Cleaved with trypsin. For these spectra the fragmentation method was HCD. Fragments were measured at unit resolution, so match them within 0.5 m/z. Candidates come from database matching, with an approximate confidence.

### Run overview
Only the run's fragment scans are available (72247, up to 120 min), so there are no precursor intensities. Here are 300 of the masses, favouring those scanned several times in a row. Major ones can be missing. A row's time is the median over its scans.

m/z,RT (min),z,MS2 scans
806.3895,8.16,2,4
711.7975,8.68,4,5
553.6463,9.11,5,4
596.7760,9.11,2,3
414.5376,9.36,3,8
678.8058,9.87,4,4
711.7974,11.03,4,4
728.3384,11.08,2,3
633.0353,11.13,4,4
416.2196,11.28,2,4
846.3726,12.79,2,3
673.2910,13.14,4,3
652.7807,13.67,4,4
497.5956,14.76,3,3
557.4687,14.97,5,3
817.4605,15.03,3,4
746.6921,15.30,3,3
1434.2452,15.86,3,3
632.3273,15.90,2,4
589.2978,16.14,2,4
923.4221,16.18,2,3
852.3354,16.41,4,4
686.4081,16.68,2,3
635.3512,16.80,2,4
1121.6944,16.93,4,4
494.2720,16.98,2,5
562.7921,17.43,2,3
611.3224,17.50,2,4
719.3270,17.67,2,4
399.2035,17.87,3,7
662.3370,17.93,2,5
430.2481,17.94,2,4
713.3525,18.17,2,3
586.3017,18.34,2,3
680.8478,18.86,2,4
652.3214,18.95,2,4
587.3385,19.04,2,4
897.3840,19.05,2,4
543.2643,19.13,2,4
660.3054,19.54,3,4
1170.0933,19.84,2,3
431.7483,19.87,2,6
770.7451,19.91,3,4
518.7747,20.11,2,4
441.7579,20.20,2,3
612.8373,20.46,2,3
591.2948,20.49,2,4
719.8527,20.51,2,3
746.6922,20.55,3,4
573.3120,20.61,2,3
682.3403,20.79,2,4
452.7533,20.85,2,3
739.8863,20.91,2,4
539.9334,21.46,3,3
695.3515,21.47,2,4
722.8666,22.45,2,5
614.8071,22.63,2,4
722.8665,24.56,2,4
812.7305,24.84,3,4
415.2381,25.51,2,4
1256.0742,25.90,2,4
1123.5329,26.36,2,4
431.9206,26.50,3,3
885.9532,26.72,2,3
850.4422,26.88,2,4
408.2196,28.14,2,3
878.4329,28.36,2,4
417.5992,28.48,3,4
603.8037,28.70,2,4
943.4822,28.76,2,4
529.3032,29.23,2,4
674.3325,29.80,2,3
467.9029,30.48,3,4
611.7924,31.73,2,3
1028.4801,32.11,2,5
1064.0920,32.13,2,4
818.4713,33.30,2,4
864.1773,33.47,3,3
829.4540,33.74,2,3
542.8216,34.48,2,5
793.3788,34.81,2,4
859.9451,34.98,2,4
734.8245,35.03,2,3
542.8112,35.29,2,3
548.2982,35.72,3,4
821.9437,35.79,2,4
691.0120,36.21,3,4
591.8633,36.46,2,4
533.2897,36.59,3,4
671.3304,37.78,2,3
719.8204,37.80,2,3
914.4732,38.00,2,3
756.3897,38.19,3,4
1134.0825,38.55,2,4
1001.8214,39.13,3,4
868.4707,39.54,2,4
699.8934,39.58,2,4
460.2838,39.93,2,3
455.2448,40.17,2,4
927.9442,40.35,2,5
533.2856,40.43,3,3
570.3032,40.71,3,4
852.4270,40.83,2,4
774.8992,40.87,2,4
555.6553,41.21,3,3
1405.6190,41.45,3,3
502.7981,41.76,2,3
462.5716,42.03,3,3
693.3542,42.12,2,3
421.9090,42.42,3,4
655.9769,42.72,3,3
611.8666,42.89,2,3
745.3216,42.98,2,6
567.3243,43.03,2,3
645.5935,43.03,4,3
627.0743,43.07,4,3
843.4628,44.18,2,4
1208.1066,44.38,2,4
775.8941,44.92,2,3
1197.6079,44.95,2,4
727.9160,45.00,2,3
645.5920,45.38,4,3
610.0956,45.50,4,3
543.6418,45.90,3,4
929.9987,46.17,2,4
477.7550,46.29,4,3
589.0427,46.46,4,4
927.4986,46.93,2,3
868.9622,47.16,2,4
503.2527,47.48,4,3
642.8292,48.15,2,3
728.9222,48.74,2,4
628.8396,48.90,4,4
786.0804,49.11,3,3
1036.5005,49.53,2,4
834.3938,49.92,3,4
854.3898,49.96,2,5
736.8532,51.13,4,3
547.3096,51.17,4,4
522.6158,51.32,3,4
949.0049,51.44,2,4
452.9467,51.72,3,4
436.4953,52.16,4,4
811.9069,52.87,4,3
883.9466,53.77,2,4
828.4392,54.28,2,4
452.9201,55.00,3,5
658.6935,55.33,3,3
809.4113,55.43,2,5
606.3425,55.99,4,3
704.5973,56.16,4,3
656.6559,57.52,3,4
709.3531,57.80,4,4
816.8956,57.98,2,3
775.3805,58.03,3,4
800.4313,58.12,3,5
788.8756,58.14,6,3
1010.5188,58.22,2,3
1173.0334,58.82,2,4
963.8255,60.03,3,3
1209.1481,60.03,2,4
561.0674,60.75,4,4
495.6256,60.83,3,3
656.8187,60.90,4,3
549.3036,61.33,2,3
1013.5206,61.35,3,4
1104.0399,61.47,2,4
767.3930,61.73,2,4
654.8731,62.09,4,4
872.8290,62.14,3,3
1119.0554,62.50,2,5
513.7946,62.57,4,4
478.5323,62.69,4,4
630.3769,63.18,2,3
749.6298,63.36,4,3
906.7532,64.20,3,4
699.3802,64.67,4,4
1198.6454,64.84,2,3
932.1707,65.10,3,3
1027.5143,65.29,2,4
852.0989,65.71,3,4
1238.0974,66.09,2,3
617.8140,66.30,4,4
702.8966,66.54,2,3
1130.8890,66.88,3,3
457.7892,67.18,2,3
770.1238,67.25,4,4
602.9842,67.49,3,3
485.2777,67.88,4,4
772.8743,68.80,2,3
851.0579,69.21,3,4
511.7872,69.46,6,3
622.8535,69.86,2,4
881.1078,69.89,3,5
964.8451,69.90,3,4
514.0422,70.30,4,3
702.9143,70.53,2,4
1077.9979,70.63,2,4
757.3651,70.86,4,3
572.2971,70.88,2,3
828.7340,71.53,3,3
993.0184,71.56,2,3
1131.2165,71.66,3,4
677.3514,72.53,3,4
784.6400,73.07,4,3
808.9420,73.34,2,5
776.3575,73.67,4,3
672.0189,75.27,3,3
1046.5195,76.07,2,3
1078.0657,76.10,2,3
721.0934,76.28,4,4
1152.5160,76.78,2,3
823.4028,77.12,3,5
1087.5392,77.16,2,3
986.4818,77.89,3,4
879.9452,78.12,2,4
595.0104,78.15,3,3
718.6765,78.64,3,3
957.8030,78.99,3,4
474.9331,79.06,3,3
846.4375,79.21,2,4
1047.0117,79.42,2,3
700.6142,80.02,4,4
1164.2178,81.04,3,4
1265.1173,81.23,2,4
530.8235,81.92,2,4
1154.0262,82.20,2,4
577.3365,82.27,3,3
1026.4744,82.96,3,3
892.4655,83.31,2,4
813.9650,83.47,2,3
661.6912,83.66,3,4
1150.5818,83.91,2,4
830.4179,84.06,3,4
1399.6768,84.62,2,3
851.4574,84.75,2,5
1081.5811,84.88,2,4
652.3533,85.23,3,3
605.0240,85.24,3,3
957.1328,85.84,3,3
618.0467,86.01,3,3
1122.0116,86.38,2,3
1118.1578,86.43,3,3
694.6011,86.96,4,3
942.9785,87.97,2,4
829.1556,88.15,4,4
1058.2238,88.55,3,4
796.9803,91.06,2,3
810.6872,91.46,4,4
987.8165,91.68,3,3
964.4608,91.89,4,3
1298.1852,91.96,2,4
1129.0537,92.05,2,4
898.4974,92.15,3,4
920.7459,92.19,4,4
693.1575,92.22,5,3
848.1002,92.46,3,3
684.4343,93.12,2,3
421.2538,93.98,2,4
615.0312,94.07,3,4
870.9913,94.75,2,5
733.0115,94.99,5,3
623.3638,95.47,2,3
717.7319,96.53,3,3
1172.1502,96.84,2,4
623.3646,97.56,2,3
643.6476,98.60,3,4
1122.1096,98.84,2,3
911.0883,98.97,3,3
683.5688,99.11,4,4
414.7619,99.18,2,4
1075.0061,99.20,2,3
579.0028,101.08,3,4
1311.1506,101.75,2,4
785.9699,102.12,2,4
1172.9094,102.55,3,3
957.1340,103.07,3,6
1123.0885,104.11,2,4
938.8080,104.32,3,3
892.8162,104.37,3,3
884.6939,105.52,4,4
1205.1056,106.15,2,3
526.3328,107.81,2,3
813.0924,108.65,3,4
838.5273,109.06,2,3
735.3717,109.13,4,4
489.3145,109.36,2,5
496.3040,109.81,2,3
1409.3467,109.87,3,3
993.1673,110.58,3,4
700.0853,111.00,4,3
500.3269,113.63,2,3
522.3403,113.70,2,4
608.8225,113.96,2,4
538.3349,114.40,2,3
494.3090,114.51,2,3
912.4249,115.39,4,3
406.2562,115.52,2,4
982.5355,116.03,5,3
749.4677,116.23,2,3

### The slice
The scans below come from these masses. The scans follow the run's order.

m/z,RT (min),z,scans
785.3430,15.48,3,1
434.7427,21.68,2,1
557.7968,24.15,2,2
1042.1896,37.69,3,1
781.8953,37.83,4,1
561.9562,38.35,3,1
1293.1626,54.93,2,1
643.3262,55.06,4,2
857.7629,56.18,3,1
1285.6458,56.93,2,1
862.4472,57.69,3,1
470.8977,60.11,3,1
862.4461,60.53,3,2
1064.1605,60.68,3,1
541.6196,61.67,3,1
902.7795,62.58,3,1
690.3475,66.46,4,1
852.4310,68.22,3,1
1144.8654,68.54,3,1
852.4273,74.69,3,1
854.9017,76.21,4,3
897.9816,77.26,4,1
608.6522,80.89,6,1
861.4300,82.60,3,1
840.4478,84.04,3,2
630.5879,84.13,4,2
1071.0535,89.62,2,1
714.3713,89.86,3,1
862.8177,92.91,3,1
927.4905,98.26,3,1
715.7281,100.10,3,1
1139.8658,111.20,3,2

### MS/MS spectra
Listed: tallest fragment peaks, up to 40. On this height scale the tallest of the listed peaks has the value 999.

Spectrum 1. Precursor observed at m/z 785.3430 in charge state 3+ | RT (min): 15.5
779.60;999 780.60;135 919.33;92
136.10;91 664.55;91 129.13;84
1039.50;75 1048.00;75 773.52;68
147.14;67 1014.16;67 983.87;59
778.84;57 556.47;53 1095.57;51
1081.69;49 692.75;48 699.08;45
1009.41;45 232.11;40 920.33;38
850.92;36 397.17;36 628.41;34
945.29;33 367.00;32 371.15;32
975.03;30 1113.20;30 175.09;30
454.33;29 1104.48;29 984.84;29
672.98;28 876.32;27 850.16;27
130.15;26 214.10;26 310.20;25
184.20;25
Candidate peptides: {"QMQEHEQDSELREQ[+0.9840]MSGYK": "40%", "QMQEHEQ[+0.9840]DSELREQMSGYK": "30%", "QMQEHEQDSELREQMSGYK as its M+1 isotope": "10%", "Q[+0.9840]MQEHEQDSELREQMSGYK": "5%"}
Assignments (first sequence): 129.13 -> y1-H2O, 136.10 -> imm(Y), 147.14 -> y1, 184.20 -> y3^2, 232.11 -> a2, 310.20 -> y2, 367.00 -> y3, 371.15 -> b3-NH3, 454.33 -> y4, 664.55 -> y11^2, 779.60 -> parent-H2O^3, 850.92 -> y14^2, 919.33 -> y15^2, 983.87 -> y16^2, 1009.41 -> b8-NH3, 1048.00 -> y17^2

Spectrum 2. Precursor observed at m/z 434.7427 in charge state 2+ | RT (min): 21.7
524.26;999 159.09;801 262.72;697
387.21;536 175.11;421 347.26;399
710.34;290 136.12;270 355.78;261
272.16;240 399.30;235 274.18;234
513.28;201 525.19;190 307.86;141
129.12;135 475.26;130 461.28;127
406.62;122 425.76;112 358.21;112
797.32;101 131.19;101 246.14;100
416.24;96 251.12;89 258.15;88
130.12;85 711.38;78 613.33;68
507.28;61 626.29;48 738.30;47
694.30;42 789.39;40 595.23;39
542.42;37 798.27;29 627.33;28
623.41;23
Candidate peptides: {"ASWHLVR": "99%"}
Assignments: 175.11 -> y1, 262.72 -> y4^2, 274.18 -> y2, 355.78 -> y5^2, 387.21 -> y3, 399.30 -> y6^2, 425.76 -> parent-H2O^2, 507.28 -> y4-NH3, 524.26 -> y4, 525.19 -> y4+i, 595.23 -> b5, 694.30 -> b6, 710.34 -> y5, 711.38 -> y5+i, 797.32 -> y6, 798.27 -> y6+i

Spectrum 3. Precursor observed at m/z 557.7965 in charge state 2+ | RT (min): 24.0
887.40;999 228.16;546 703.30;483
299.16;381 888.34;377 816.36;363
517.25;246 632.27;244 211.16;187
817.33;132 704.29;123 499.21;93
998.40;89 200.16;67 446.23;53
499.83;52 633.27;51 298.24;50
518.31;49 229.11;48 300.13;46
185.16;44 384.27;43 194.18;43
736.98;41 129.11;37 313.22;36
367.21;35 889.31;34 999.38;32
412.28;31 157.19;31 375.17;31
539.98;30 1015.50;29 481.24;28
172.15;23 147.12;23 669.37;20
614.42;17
Candidate peptides: {"VQALADAAREA": "99%"}
Assignments: 200.16 -> a2, 211.16 -> b2-NH3, 228.16 -> b2, 299.16 -> b3, 375.17 -> y3, 384.27 -> a4, 412.28 -> b4, 446.23 -> y4, 499.21 -> y5-H2O or y10-H2O^2, 517.25 -> y5, 518.31 -> y5+i, 632.27 -> y6, 633.27 -> y6+i, 669.37 -> b7, 703.30 -> y7, 704.29 -> y7+i, 816.36 -> y8, 817.33 -> y8+i, 887.40 -> y9, 888.34 -> y9+i, 998.40 -> y10-NH3, 999.38 -> y10-NH3+i, 1015.50 -> y10

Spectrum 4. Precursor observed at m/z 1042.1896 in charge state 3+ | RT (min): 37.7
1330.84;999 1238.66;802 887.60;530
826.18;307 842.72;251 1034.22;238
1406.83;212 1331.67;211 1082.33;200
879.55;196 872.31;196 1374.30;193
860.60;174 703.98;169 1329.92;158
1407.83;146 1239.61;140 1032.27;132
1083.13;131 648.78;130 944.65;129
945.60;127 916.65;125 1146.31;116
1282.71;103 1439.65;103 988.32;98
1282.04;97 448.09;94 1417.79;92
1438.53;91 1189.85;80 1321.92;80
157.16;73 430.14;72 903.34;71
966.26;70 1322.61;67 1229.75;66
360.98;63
Candidate peptides: {"SGFSSPSPSQTSSLGTAFTQHHRPVITGPR": "90%"}
Assignments: 157.16 -> y1-H2O, 360.98 -> b4-H2O, 430.14 -> y4, 448.09 -> b5-H2O or y8^2, 826.18 -> y23^3, 887.60 -> y25^3 or y16^2, 944.65 -> y17^2, 988.32 -> y18^2, 1082.33 -> y20^2, 1146.31 -> y21^2, 1189.85 -> y22^2, 1282.04 -> y24^2, 1282.71 -> b25-H2O^2, 1322.61 -> a14

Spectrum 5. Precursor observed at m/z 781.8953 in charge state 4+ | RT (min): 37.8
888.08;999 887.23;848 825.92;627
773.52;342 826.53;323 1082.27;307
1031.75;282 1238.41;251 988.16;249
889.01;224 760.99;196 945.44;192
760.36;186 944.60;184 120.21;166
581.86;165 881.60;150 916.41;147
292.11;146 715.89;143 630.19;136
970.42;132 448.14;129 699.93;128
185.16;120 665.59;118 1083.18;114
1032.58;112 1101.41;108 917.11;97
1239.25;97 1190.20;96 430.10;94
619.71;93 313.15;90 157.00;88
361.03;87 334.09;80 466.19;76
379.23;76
Same neutral mass as scan 4, in a different charge state and at about the same time. Recurring here: scan 4's y4, y17^2, y18^2, y20^2 and y23^3.
Candidate peptides: {"SGFSSPSPSQTSSLGTAFTQHHRPVITGPR": "90%"}
Assignments: 120.21 -> imm(F), 292.11 -> b3, 379.23 -> b4, 430.10 -> y4, 448.14 -> b5-H2O or y8^2, 466.19 -> b5, 630.19 -> y17^3, 699.93 -> y12^2, 773.52 -> y13^2, 825.92 -> y23^3, 887.23 -> y25^3, 888.08 -> y16^2, 916.41 -> y26^3, 944.60 -> y17^2, 945.44 -> b10-NH3 or y27^3, 988.16 -> y18^2, 1031.75 -> y19^2, 1082.27 -> y20^2, 1238.41 -> y23^2

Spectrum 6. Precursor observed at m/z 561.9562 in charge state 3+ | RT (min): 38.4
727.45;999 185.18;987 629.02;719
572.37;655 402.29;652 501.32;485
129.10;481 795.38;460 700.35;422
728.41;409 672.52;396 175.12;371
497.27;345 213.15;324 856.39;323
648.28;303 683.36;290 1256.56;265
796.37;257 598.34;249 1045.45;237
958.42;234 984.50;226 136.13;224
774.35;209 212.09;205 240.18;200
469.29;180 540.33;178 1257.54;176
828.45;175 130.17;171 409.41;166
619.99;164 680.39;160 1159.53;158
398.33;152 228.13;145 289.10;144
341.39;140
Candidate peptides: no reliable match

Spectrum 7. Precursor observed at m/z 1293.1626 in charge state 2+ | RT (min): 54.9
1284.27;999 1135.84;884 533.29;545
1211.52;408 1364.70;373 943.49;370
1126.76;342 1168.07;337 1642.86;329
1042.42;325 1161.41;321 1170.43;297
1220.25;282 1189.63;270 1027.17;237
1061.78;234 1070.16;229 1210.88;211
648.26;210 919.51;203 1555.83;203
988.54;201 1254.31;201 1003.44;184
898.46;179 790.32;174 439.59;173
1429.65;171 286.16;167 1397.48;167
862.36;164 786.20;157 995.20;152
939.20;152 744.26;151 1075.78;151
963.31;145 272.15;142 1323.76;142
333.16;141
Candidate peptides: {"ISN[+0.9840]GEGVERVFQTHSPVVDSISVK": "85%", "something unlisted": "15%"}
Assignments: 333.16 -> y3, 533.29 -> y5, 648.26 -> y6, 943.49 -> b9 or y9, 1027.17 -> b19^2, 1042.42 -> b10, 1135.84 -> y21^2, 1189.63 -> b11, 1220.25 -> b23^2, 1284.27 -> parent-H2O^2, 1555.83 -> b14, 1642.86 -> y15

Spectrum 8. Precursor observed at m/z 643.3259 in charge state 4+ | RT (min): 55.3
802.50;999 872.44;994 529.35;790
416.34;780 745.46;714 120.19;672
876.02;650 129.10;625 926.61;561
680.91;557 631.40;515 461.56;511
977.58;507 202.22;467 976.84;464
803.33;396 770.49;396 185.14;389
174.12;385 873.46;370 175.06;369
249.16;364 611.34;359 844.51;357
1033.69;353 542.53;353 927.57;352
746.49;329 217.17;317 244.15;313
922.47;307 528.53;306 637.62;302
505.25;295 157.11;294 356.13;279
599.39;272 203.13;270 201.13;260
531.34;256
Candidate peptides: {"NSTAMLTTFNEVNM[+15.9949]KPIMDLRK": "90%", "NSTAMLTTFNEVNMKPIM[+15.9949]DLRK": "10%"}
Assignments (first sequence): 120.19 -> imm(F), 129.10 -> y1-H2O, 174.12 -> a2, 202.22 -> b2, 356.13 -> b4-H2O, 416.34 -> y3, 505.25 -> b5, 531.34 -> y4, 680.91 -> y11^2, 745.46 -> y12^2, 802.50 -> y13^2, 872.44 -> y7, 873.46 -> y7+i, 876.02 -> y14^2, 926.61 -> y15^2, 976.84 -> y16^2, 1033.69 -> y17^2

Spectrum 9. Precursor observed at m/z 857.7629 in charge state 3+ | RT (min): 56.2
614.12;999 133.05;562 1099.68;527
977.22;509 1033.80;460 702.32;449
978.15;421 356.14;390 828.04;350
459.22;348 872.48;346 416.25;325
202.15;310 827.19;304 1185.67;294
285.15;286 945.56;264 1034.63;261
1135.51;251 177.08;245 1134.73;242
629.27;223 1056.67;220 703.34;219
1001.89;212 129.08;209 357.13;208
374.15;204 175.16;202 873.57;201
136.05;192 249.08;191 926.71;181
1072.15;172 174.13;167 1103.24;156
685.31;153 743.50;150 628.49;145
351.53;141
Candidate peptides: {"NSTAMLTTFNEVN[+0.9840]M[+15.9949]KPIMDLRK": "35%", "NSTAMLTTFN[+0.9840]EVNM[+15.9949]KPIMDLRK": "30%", "NSTAMLTTFNEVNM[+15.9949]KPIMDLRK as its M+1 isotope": "10%", "something unlisted": "25%"}
Assignments (first sequence): 129.08 -> y1-H2O, 174.13 -> a2, 202.15 -> b2, 285.15 -> b3-H2O or y2-H2O, 356.14 -> b4-H2O, 374.15 -> b4, 416.25 -> y3, 702.32 -> b7-NH3, 703.34 -> b7-NH3+i, 872.48 -> y7, 873.57 -> y7+i, 926.71 -> y15^2, 977.22 -> y16^2, 1033.80 -> y17^2, 1099.68 -> y18^2, 1135.51 -> y19^2 or b20^2, 1185.67 -> y20^2

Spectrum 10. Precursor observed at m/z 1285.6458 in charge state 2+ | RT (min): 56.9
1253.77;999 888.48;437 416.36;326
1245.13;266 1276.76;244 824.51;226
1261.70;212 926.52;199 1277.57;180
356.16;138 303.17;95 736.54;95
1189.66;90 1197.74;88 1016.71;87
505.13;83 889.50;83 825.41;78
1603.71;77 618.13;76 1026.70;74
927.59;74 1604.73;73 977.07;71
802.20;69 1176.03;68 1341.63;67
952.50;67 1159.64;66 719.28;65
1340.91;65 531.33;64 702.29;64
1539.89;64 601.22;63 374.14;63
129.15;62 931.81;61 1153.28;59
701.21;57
The same neutral mass as scan 8, in a different charge state, but 2 min later. A modification may sit on another residue here, which would move the fragments between the two sites. The peaks in common include that scan's b5, y3, y4, y15^2 and y16^2.
Candidate peptides: {"NSTAMLTTFNEVNMKPIM[+15.9949]DLRK": "99%"}
Assignments: 129.15 -> y1-H2O, 303.17 -> y2 or b3, 356.16 -> b4-H2O, 374.14 -> b4, 416.36 -> y3, 505.13 -> b5, 531.33 -> y4, 601.22 -> b6-NH3, 618.13 -> b6, 701.21 -> b7-H2O, 702.29 -> b7-NH3, 719.28 -> b7, 736.54 -> y12-H2O^2, 888.48 -> y7, 889.50 -> y7+i, 926.52 -> y15^2, 977.07 -> y16^2, 1016.71 -> y8, 1176.03 -> y20-H2O^2, 1261.70 -> y10, 1276.76 -> parent-H2O^2, 1603.71 -> y13, 1604.73 -> y13+i

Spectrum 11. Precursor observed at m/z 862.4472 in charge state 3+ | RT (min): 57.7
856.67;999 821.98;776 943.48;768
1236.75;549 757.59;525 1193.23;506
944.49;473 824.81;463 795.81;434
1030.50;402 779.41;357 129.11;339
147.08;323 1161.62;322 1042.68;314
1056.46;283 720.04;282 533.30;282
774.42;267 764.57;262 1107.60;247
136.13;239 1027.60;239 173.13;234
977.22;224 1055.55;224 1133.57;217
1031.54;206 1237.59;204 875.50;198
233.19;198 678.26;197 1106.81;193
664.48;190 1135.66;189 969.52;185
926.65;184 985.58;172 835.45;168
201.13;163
Candidate peptides: {"ISN[+0.9840]GEGVERVFQTHSPVVDSISVK": "35%", "something unlisted": "65%"}
Assignments: 129.11 -> y1-H2O, 147.08 -> y1, 173.13 -> a2, 201.13 -> b2, 533.30 -> y5, 757.59 -> y21^3, 795.81 -> y22^3, 821.98 -> b15^2 or y15^2, 824.81 -> y23^3, 856.67 -> parent-H2O^3, 943.48 -> y9, 944.49 -> y9+i, 969.52 -> b18^2, 1030.50 -> y10, 1031.54 -> y10+i, 1042.68 -> y19^2, 1106.81 -> y20^2, 1135.66 -> y21^2, 1161.62 -> b22-H2O^2 or a11, 1193.23 -> y22^2, 1236.75 -> y23^2

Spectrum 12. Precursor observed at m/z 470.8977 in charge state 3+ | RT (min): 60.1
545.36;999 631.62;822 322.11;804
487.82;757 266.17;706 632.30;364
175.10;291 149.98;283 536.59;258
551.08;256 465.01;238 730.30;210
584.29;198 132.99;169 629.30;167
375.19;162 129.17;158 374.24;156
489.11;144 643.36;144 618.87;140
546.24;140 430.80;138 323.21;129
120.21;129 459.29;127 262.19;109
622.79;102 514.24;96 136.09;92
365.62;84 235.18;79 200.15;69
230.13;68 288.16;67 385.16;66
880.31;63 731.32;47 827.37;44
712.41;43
Candidate peptides: {"[+43.0058]-MFDNLTDRLSR": "85%", "something unlisted": "15%"}
Assignments: 120.21 -> imm(F), 175.10 -> y1, 262.19 -> y2, 266.17 -> y4^2, 322.11 -> b2, 374.24 -> y6^2 or b6-H2O^2, 375.19 -> y3, 430.80 -> y7^2, 465.01 -> parent-H2O^3, 487.82 -> y8^2, 514.24 -> y4-NH3, 545.36 -> y9^2, 551.08 -> b4, 618.87 -> y10^2 or b10^2, 629.30 -> y5-NH3, 880.31 -> b7

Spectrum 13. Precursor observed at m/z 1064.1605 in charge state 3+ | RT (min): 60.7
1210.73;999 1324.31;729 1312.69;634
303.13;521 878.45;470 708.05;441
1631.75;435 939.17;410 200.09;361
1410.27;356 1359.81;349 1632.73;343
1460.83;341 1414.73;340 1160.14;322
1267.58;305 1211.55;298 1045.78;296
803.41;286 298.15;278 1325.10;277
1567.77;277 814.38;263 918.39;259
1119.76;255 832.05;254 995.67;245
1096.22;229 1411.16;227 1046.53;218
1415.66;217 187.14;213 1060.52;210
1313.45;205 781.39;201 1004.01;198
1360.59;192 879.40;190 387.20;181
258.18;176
Candidate peptides: {"AAGATTANITQAIEQMRGGESVN[+0.9840]DQGAEDQR": "70%", "AAGATTANITQAIEQ[+0.9840]MRGGESVNDQGAEDQR": "25%"}
Assignments (first sequence): 200.09 -> b3, 303.13 -> y2, 803.41 -> y7, 918.39 -> y8, 939.17 -> y17^2, 1004.01 -> y18^2, 1060.52 -> y19^2, 1096.22 -> y20^2, 1160.14 -> y21^2, 1210.73 -> y22^2, 1267.58 -> y23^2, 1324.31 -> y24^2, 1359.81 -> y25^2, 1410.27 -> y26^2, 1460.83 -> y27^2

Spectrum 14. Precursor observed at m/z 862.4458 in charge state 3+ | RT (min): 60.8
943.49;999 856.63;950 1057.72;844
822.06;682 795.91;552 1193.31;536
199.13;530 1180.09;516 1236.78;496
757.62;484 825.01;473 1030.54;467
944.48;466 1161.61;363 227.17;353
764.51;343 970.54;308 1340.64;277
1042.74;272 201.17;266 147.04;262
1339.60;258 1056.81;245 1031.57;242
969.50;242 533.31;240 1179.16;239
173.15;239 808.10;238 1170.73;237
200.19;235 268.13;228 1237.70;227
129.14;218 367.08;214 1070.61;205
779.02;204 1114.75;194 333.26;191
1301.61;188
Candidate peptides: {"ISN[+0.9840]GEGVERVFQTHSPVVDSISVK": "85%", "ISNGEGVERVFQ[+0.9840]THSPVVDSISVK": "5%"}
Assignments (first sequence): 129.14 -> y1-H2O, 147.04 -> y1, 173.15 -> a2, 201.17 -> b2, 333.26 -> y3, 533.31 -> y5, 757.62 -> y21^3, 795.91 -> y22^3, 822.06 -> y15^2 or b15^2, 825.01 -> y23^3, 856.63 -> parent-H2O^3, 943.49 -> b9 or y9, 969.50 -> b18^2, 1030.54 -> y10, 1031.57 -> y10+i, 1042.74 -> y19^2, 1070.61 -> b20^2, 1161.61 -> b22-H2O^2 or a11, 1170.73 -> b22^2, 1193.31 -> y22^2, 1236.78 -> y23^2

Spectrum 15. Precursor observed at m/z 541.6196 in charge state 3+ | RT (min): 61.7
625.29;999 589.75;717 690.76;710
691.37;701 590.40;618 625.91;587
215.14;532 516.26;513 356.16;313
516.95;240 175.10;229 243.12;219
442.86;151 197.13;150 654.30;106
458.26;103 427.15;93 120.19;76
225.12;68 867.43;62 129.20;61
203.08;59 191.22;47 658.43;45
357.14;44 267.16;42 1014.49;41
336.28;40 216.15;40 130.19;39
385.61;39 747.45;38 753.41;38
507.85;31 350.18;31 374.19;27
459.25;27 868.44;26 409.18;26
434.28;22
Candidate peptides: {"ELMAFFNVGRPSVR": "99%"}
Assignments: 120.19 -> imm(F), 175.10 -> y1, 215.14 -> a2, 225.12 -> b2-H2O, 243.12 -> b2, 336.28 -> y6^2, 356.16 -> b3-H2O, 357.14 -> b3-H2O+i, 374.19 -> b3, 385.61 -> y7^2, 427.15 -> b7^2 or b4-H2O, 442.86 -> y8^2, 458.26 -> y4, 459.25 -> y4+i, 516.26 -> y9^2, 589.75 -> y10^2, 625.29 -> y11^2, 654.30 -> y6-NH3, 690.76 -> y12^2, 747.45 -> y13^2, 753.41 -> y7-NH3, 867.43 -> y8-NH3, 868.44 -> y8-NH3+i

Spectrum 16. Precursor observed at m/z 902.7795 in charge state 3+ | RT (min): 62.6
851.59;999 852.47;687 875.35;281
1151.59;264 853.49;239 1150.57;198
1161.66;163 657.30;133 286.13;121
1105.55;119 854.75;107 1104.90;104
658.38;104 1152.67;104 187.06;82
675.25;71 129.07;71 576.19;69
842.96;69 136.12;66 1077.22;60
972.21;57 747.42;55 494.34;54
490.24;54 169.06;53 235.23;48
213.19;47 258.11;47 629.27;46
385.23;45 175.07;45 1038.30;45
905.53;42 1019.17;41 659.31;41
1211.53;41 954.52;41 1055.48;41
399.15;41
Candidate peptides: {"GEVVLGDEFSPDGSRLWDKETLEK": "90%"}
Assignments: 129.07 -> y1-H2O, 169.06 -> b2-H2O, 187.06 -> b2, 286.13 -> b3, 385.23 -> b4, 490.24 -> y4, 747.42 -> y6, 954.52 -> y16^2, 1019.17 -> y17^2, 1104.90 -> y19^2, 1150.57 -> b21-H2O^2, 1161.66 -> y9 or y20^2

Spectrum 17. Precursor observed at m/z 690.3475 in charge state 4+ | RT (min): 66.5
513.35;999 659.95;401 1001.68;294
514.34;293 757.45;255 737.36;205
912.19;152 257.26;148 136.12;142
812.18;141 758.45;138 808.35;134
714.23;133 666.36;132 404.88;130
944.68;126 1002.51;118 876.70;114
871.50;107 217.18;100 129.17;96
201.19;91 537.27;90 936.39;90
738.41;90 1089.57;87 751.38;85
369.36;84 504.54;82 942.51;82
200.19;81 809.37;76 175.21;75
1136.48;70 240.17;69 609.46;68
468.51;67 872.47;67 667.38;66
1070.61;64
Candidate peptides: {"GHQDVEAAQAEYVE[+14.0157]KFANPFPAAVR": "70%", "GHQDVEAAQAEYVEK[+14.0157]FANPFPAAVR": "10%", "something unlisted": "20%"}
Assignments (first sequence): 136.12 -> imm(Y), 175.21 -> y1, 257.26 -> y5^2 or y2-NH3, 369.36 -> b7^2, 404.88 -> b8^2, 504.54 -> b10^2, 513.35 -> y5, 514.34 -> y5+i, 537.27 -> b5, 609.46 -> y11^2, 666.36 -> b6, 667.38 -> b6+i, 737.36 -> b7, 738.41 -> b7+i, 757.45 -> y7, 758.45 -> y7+i, 808.35 -> b8, 809.37 -> b8+i, 812.18 -> y14^2, 871.50 -> y8, 872.47 -> y8+i, 876.70 -> y15^2, 912.19 -> y16^2, 936.39 -> b9, 942.51 -> y9, 944.68 -> b17^2, 1001.68 -> b18^2, 1089.57 -> y10, 1136.48 -> b11

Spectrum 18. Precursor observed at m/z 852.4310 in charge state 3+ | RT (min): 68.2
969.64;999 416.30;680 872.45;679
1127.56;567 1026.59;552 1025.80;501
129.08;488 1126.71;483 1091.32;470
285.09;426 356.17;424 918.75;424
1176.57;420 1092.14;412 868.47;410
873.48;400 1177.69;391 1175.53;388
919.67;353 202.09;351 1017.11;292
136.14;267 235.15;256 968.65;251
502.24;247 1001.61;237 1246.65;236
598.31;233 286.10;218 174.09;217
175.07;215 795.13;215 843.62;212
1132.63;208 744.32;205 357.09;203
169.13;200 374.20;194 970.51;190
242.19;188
Candidate peptides: {"NSTAMLTTFNEVN[+0.9840]MKPIMDLRK": "30%", "NSTAMLTTFNEVNMKPIMDLR[+0.9840]K": "25%", "something unlisted": "45%"}
Assignments (first sequence): 129.08 -> y1-H2O, 174.09 -> a2, 202.09 -> b2, 285.09 -> b3-H2O or y2-H2O, 356.17 -> b4-H2O, 374.20 -> b4, 416.30 -> y3, 795.13 -> y13^2, 868.47 -> y14^2, 872.45 -> y7, 873.48 -> y7+i, 918.75 -> y15^2, 969.64 -> y16^2, 1017.11 -> y17-H2O^2, 1025.80 -> y17^2, 1091.32 -> y18^2, 1246.65 -> y10

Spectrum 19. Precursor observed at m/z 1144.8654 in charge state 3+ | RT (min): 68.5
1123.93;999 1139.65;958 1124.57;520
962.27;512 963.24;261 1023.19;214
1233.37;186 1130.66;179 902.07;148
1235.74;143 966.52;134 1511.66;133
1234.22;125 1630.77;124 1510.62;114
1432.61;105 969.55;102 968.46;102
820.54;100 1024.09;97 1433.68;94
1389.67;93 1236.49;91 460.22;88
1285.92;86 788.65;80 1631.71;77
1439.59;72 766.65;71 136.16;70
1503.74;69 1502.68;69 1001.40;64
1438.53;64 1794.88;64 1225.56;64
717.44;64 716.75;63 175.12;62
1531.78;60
Candidate peptides: {"RYPEVNASIDGDDVVYHNYFDVSM[+15.9949]AVSTPR": "90%"}
Assignments: 136.16 -> imm(Y), 175.12 -> y1, 460.22 -> y4, 716.75 -> b13^2, 766.65 -> b14^2, 820.54 -> y14^2, 902.07 -> y15^2, 1001.40 -> y17^2, 1023.19 -> b18^2, 1139.65 -> parent-NH3^3, 1225.56 -> y11, 1235.74 -> b21^2, 1432.61 -> b13, 1433.68 -> b13+i, 1502.68 -> y13, 1503.74 -> a14, 1531.78 -> b14, 1630.77 -> b15, 1631.71 -> b15+i

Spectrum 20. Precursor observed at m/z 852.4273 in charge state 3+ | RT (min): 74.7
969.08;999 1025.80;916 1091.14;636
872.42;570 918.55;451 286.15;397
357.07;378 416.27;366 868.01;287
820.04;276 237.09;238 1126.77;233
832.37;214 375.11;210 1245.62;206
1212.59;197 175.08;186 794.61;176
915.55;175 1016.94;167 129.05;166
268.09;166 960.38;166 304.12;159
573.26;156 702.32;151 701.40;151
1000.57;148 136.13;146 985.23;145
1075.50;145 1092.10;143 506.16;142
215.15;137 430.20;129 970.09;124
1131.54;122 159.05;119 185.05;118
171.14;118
Against scan 8, this peptide measures about 15.01 Da lighter. Recurring here: scan 8's y3 and y7. Shifted by that mass, divided by the ion's charge: that scan's y13^2 to 794.61, y16^2 to 969.08, y17^2 to 1025.80.
Candidate peptides: {"N[+0.9840]STAMLTTFNEVNMKPIMDLRK": "98%"}
Assignments: 129.05 -> y1-H2O, 175.08 -> a2, 185.05 -> b2-H2O, 286.15 -> y2-NH3 or b3-H2O, 304.12 -> b3, 357.07 -> b4-H2O, 375.11 -> b4, 416.27 -> y3, 506.16 -> b5, 702.32 -> b7-H2O, 794.61 -> y13^2, 868.01 -> y14^2, 872.42 -> y7, 918.55 -> y15^2, 969.08 -> y16^2, 1000.57 -> y8, 1025.80 -> y17^2, 1091.14 -> y18^2, 1126.77 -> y19^2, 1131.54 -> y9, 1245.62 -> y10

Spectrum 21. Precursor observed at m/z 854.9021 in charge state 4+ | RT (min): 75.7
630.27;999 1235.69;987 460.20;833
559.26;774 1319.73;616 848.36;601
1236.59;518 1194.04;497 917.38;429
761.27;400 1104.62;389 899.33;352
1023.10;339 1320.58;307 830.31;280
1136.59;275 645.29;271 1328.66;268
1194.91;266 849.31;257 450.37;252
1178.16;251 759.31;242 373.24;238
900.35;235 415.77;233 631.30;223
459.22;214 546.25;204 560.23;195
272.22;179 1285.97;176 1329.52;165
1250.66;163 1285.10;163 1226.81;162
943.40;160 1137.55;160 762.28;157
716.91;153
Relative to scan 19, the neutral mass is about 16.00 Da lighter. Shared peaks include scan 19's b13^2, b18^2, b21^2 and y4.
Candidate peptides: {"RYPEVNASIDGDDVVYHNYFDVSMAVSTPR": "99%"}
Assignments: 272.22 -> y2, 373.24 -> y3, 415.77 -> b7^2, 459.22 -> b8^2, 460.20 -> y4, 546.25 -> b4, 559.26 -> y5, 560.23 -> y5+i, 630.27 -> y6, 631.30 -> y6+i, 645.29 -> b5, 716.91 -> b13^2, 759.31 -> b6, 761.27 -> y7, 762.28 -> y7+i, 830.31 -> b7, 848.36 -> y8, 849.31 -> y8+i, 899.33 -> b8-H2O, 917.38 -> b8, 943.40 -> y16^2, 1023.10 -> b18^2, 1104.62 -> b19^2, 1136.59 -> y20^2, 1178.16 -> b20^2, 1194.04 -> y21^2, 1235.69 -> b21^2, 1250.66 -> y22^2, 1285.10 -> b22^2 or y23-H2O^2, 1319.73 -> b23-H2O^2, 1328.66 -> b23^2

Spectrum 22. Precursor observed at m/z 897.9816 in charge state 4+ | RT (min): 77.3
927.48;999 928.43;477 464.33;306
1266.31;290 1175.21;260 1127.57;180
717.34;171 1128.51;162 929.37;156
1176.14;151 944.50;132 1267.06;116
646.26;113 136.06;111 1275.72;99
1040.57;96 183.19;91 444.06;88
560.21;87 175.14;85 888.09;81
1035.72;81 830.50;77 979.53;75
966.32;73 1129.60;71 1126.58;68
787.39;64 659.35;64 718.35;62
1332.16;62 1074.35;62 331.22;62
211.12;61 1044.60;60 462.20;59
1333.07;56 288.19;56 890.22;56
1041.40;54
Candidate peptides: {"SSSSLLASPSHIAAKE[+14.0157]PTPSIASDISLPIATQELR": "15%", "SSSSLLASPSHIAAKEPTPSIASD[+14.0157]ISLPIATQELR": "10%", "SSSSLLASPSHIAAK[+14.0157]EPTPSIASDISLPIATQELR": "5%", "something unlisted": "70%"}
Assignments (first sequence): 175.14 -> y1 or b2, 288.19 -> y2, 331.22 -> b4-H2O, 444.06 -> b5-H2O, 462.20 -> b5, 464.33 -> y8^2, 560.21 -> b17^3, 646.26 -> y5 or b7, 717.34 -> y6, 718.35 -> y6+i, 888.09 -> b27^3, 890.22 -> b18^2, 927.48 -> y8, 928.43 -> y8+i, 1040.57 -> y9, 1041.40 -> y9+i, 1074.35 -> b22^2, 1127.57 -> y10, 1128.51 -> y10+i, 1175.21 -> b24^2, 1266.31 -> b26-H2O^2, 1332.16 -> b27^2

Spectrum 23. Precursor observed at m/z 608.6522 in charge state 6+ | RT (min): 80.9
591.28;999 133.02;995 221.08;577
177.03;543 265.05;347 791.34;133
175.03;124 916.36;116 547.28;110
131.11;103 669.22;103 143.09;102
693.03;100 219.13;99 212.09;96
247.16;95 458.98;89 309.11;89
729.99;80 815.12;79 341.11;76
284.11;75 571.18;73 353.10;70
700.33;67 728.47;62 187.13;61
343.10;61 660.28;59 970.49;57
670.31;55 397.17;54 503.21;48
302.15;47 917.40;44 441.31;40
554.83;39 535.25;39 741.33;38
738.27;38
Candidate peptides: {"STIFPNMIGLTIAVHN[+0.9840]GRQHVPVFVTDEMVGHK as its M+1 isotope": "75%", "STIFPNMIGLTIAVHNGRQHVPVFVTDEMVGHK as its M+2 isotope": "10%", "something unlisted": "15%"}
Assignments (first sequence): 221.08 -> y4^2, 302.15 -> b3, 341.11 -> y3, 458.98 -> y8^2, 571.18 -> y5, 660.28 -> b6, 700.33 -> y6, 791.34 -> b7, 916.36 -> y8, 917.40 -> y8+i

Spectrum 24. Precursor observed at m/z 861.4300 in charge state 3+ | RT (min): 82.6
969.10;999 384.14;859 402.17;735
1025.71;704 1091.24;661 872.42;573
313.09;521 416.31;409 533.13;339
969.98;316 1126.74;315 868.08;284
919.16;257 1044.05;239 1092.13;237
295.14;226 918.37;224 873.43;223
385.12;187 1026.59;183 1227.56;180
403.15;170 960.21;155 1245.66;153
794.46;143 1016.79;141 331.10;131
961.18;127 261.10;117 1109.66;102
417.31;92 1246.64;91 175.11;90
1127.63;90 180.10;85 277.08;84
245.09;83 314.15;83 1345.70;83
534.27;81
Against scan 20, this peptide measures about 27.01 Da heavier. The peaks in common include that scan's y10, y13^2, y14^2, y15^2, y16^2, y17^2, y18^2 and y19^2. Shifted by that mass: scan 20's b3 to 331.10, b4 to 402.17, b5 to 533.13.
Candidate peptides: {"[+27.9949]-NSTAMLTTFNEVNMKPIMDLRK": "60%", "NS[+27.9949]TAMLTTFNEVNMKPIMDLRK": "15%", "NST[+27.9949]AMLTTFNEVNMKPIMDLRK": "10%"}
Assignments (first sequence): 313.09 -> b3-H2O, 331.10 -> b3, 384.14 -> b4-H2O, 402.17 -> b4, 403.15 -> b4+i, 416.31 -> y3, 417.31 -> y3+i, 533.13 -> b5, 534.27 -> b5+i, 794.46 -> y13^2, 868.08 -> y14^2, 872.42 -> y7, 873.43 -> y7+i, 918.37 -> y15^2, 969.10 -> y16^2, 1025.71 -> y17^2, 1091.24 -> y18^2, 1126.74 -> y19^2, 1227.56 -> y10-H2O, 1245.66 -> y10, 1246.64 -> y10+i

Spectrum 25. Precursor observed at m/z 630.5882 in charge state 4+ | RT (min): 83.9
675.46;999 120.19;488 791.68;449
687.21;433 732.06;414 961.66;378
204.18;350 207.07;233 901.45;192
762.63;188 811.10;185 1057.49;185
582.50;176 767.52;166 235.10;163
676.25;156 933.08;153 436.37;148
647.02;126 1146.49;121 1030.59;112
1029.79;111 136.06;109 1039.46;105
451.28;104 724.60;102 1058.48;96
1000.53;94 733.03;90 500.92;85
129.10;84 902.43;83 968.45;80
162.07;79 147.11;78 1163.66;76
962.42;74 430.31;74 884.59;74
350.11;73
Candidate peptides: {"FSIIHGPFSALGEYVAERDLIGK": "99%"}
Assignments: 120.19 -> imm(F), 129.10 -> y1-H2O, 136.06 -> imm(Y), 147.11 -> y1, 204.18 -> y2, 207.07 -> a2, 235.10 -> b2, 430.31 -> y4, 451.28 -> y8^2, 500.92 -> y9^2, 582.50 -> y10^2, 647.02 -> y11^2, 675.46 -> y12^2, 687.21 -> y19^3, 732.06 -> y13^2, 762.63 -> y21^3, 767.52 -> y14^2, 791.68 -> y22^3 or b22^3, 811.10 -> y15^2, 901.45 -> y8, 902.43 -> y8+i, 933.08 -> y17^2, 961.66 -> y18^2, 968.45 -> b9-H2O, 1000.53 -> y9, 1039.46 -> b10-H2O, 1057.49 -> b10, 1058.48 -> b10+i, 1146.49 -> y10-NH3, 1163.66 -> y10

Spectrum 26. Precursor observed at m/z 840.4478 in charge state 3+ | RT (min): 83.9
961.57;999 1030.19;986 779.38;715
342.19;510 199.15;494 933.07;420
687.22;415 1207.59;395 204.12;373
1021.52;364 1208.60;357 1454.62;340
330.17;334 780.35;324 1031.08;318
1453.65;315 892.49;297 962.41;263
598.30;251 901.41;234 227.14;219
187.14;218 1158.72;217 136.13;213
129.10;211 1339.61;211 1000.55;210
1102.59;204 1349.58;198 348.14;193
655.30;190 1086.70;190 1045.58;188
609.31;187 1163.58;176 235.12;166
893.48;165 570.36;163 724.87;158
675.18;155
The same neutral mass as scan 25, at another charge and at about the same time. Shared peaks include that scan's y2, y8, y9, y10, y12^2, y17^2, y18^2 and y19^3.
Candidate peptides: {"FSIIHGPFSALGEYVAERDLIGK": "99%"}
Assignments: 129.10 -> y1-H2O, 136.13 -> imm(Y), 187.14 -> y2-NH3, 204.12 -> y2, 235.12 -> b2, 330.17 -> b3-H2O, 348.14 -> b3, 570.36 -> a5, 598.30 -> b5, 655.30 -> b6, 675.18 -> y12^2, 687.22 -> y19^3, 724.87 -> y20^3, 901.41 -> y8, 933.07 -> y17^2, 961.57 -> y18^2, 1000.55 -> y9, 1030.19 -> y19^2, 1045.58 -> b19^2, 1086.70 -> y20^2, 1158.72 -> b21^2, 1163.58 -> y10, 1349.58 -> y12

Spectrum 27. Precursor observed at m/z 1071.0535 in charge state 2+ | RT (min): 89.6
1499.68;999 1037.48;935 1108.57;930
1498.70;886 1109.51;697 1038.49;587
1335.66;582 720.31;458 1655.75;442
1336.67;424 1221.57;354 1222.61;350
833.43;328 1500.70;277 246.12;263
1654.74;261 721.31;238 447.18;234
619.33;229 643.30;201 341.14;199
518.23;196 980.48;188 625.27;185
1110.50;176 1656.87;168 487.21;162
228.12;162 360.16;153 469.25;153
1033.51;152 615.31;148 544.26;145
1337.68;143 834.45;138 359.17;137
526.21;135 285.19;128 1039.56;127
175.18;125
Candidate peptides: {"TGSLQGVYNLAGFITTASGQR": "99%"}
Assignments: 175.18 -> y1, 228.12 -> b3-H2O, 246.12 -> b3, 285.19 -> y2-H2O, 341.14 -> b4-H2O, 359.17 -> b4, 360.16 -> y3, 447.18 -> y4, 469.25 -> b5-H2O, 487.21 -> b5, 518.23 -> y5, 526.21 -> b6-H2O, 544.26 -> b6, 615.31 -> a7, 619.33 -> y6, 625.27 -> b7-H2O, 643.30 -> b7, 720.31 -> y7, 721.31 -> y7+i, 833.43 -> y8, 834.45 -> y8+i, 980.48 -> y9, 1033.51 -> b10, 1037.48 -> y10, 1038.49 -> y10+i, 1108.57 -> y11, 1109.51 -> y11+i, 1221.57 -> y12, 1335.66 -> y13, 1336.67 -> y13+i, 1498.70 -> y14, 1499.68 -> y14+i, 1654.74 -> y16

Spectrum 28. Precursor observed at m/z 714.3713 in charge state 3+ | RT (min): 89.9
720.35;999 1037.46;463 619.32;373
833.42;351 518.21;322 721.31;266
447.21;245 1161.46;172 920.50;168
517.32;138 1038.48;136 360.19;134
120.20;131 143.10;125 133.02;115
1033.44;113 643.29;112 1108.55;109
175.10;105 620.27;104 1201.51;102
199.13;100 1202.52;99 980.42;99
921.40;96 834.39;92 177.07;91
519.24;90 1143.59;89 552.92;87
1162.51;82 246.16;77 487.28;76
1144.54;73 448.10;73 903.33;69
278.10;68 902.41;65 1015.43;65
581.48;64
The same neutral mass as scan 27, in a different charge state and at about the same time. Recurring here: scan 27's y4, y5, y6, y7, y8, y9, y10 and y11.
Candidate peptides: {"TGSLQGVYNLAGFITTASGQR": "99%"}
Assignments: 120.20 -> imm(F), 175.10 -> y1, 246.16 -> b3, 360.19 -> y3, 447.21 -> y4, 448.10 -> y4+i, 487.28 -> b5, 517.32 -> b10^2, 518.21 -> y5, 552.92 -> b11^2, 581.48 -> b12^2, 619.32 -> y6, 620.27 -> y6+i, 643.29 -> b7, 720.35 -> y7, 721.31 -> y7+i, 833.42 -> y8, 834.39 -> y8+i, 902.41 -> b9-H2O, 903.33 -> b9-NH3, 920.50 -> b9, 921.40 -> b9+i, 980.42 -> y9, 1015.43 -> b10-H2O, 1033.44 -> b10, 1037.46 -> y10, 1038.48 -> y10+i, 1108.55 -> y11, 1143.59 -> b12-H2O, 1161.46 -> b12, 1162.51 -> b12+i

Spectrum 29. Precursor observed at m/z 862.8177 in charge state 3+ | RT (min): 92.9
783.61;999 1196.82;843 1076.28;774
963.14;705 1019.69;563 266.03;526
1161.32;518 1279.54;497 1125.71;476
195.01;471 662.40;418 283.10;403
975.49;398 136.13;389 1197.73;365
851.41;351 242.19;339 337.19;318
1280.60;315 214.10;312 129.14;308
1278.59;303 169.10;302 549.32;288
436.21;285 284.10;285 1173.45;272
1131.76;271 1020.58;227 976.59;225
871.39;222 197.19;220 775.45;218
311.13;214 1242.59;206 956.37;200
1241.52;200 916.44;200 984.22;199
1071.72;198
Candidate peptides: {"GHAAVLLPFDPVRDEVVLIEQIR": "90%"}
Assignments: 169.10 -> b4^2, 195.01 -> b2, 266.03 -> b3, 337.19 -> b4, 436.21 -> b5, 549.32 -> b6, 662.40 -> b7, 783.61 -> y13^2, 956.37 -> b18-H2O^2 or b18-NH3^2, 963.14 -> y16^2, 1019.69 -> y17^2, 1076.28 -> y18^2, 1125.71 -> y19^2, 1161.32 -> y20^2, 1196.82 -> y21^2

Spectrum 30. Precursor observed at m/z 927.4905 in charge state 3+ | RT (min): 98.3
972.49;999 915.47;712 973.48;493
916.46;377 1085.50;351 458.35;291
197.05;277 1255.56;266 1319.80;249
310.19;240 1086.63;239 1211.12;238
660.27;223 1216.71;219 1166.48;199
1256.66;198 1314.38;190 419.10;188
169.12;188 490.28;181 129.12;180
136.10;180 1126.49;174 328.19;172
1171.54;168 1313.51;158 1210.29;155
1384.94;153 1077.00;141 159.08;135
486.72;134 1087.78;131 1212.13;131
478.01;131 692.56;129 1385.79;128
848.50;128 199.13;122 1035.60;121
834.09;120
Candidate peptides: {"DNFRLPANPETPVIMIGPGTGIAPFR": "90%"}
Assignments: 419.10 -> y3, 458.35 -> y9^2, 486.72 -> y10^2, 490.28 -> y4, 660.27 -> y6, 848.50 -> b15^2, 915.47 -> y9, 916.46 -> y9+i, 972.49 -> y10, 973.48 -> y10+i, 1085.50 -> y11, 1086.63 -> y11+i, 1126.49 -> a10, 1216.71 -> y12, 1255.56 -> b11, 1256.66 -> b11+i

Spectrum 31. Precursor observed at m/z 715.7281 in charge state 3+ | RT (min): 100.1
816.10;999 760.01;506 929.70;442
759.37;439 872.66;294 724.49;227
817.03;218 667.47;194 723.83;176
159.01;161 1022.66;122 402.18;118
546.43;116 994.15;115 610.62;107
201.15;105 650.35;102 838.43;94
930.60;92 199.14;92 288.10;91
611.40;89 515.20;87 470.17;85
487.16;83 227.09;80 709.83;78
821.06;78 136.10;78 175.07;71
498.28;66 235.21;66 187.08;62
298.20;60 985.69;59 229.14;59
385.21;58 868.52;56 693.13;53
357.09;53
Candidate peptides: {"TGENLLALLEGRLDNVVYR": "99%"}
Assignments: 136.10 -> imm(Y), 159.01 -> b2, 175.07 -> y1, 288.10 -> b3, 385.21 -> b4-NH3, 402.18 -> b4, 487.16 -> a5, 498.28 -> b5-NH3, 515.20 -> b5, 546.43 -> y9^2, 610.62 -> y10^2, 650.35 -> y5, 667.47 -> y11^2, 709.83 -> parent-H2O^3, 723.83 -> y12^2, 759.37 -> y13^2, 816.10 -> y14^2, 872.66 -> y15^2, 929.70 -> y16^2, 994.15 -> y17^2, 1022.66 -> y18^2

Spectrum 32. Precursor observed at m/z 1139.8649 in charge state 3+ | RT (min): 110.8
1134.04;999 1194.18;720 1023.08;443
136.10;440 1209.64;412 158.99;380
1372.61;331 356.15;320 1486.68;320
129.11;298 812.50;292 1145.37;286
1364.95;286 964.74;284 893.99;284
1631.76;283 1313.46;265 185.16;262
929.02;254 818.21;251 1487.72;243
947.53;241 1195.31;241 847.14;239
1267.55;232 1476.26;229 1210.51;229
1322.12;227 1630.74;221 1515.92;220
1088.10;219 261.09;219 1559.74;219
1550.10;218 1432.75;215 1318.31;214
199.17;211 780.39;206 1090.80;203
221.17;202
Candidate peptides: {"RYPEVNASIDGDDVVYHNYFDVSMAVSTPR as its M+1 isotope": "85%", "something unlisted": "15%"}
Assignments: 129.11 -> a1, 136.10 -> imm(Y), 356.15 -> y3-NH3, 812.50 -> y14^2 or b7-H2O, 893.99 -> y15^2, 947.53 -> y9, 1023.08 -> b18^2, 1194.18 -> y21^2, 1209.64 -> y11, 1210.51 -> y11+i, 1372.61 -> y12, 1432.75 -> b13, 1486.68 -> y13, 1487.72 -> y13+i, 1630.74 -> b15 or y29^2

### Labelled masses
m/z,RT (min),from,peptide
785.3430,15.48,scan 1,QMQEHEQDSELREQ[+0.9840]MSGYK (modification uncertain)
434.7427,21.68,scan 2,ASWHLVR
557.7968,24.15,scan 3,VQALADAAREA
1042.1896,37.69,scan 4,SGFSSPSPSQTSSLGTAFTQHHRPVITGPR
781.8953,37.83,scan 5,SGFSSPSPSQTSSLGTAFTQHHRPVITGPR
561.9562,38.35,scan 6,unknown
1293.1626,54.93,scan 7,ISN[+0.9840]GEGVERVFQTHSPVVDSISVK
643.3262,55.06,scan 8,NSTAMLTTFNEVNM[+15.9949]KPIMDLRK (site uncertain)
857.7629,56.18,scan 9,NSTAMLTTFNEVN[+0.9840]M[+15.9949]KPIMDLRK (only a guess)
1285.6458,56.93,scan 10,NSTAMLTTFNEVNMKPIM[+15.9949]DLRK
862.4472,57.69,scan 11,ISN[+0.9840]GEGVERVFQTHSPVVDSISVK (only a guess)
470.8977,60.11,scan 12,[+43.0058]-MFDNLTDRLSR
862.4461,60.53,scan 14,ISN[+0.9840]GEGVERVFQTHSPVVDSISVK (site uncertain)
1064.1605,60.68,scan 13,AAGATTANITQAIEQMRGGESVN[+0.9840]DQGAEDQR (site uncertain)
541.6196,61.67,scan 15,ELMAFFNVGRPSVR
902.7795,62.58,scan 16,GEVVLGDEFSPDGSRLWDKETLEK
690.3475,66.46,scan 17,GHQDVEAAQAEYVE[+14.0157]KFANPFPAAVR (uncertain)
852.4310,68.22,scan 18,NSTAMLTTFNEVN[+0.9840]MKPIMDLRK (only a guess)
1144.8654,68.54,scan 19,RYPEVNASIDGDDVVYHNYFDVSM[+15.9949]AVSTPR
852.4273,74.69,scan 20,N[+0.9840]STAMLTTFNEVNMKPIMDLRK
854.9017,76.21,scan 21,RYPEVNASIDGDDVVYHNYFDVSMAVSTPR
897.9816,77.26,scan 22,SSSSLLASPSHIAAKE[+14.0157]PTPSIASDISLPIATQELR (only a guess)
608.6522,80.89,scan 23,STIFPNMIGLTIAVHN[+0.9840]GRQHVPVFVTDEMVGHK as its M+1 isotope (uncertain)
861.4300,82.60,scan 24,[+27.9949]-NSTAMLTTFNEVNMKPIMDLRK (site uncertain)
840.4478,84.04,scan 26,FSIIHGPFSALGEYVAERDLIGK
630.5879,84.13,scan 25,FSIIHGPFSALGEYVAERDLIGK
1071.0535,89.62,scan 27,TGSLQGVYNLAGFITTASGQR
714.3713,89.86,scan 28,TGSLQGVYNLAGFITTASGQR
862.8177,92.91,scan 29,GHAAVLLPFDPVRDEVVLIEQIR
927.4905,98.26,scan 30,DNFRLPANPETPVIMIGPGTGIAPFR
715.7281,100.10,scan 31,TGENLLALLEGRLDNVVYR
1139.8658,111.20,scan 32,RYPEVNASIDGDDVVYHNYFDVSMAVSTPR as its M+1 isotope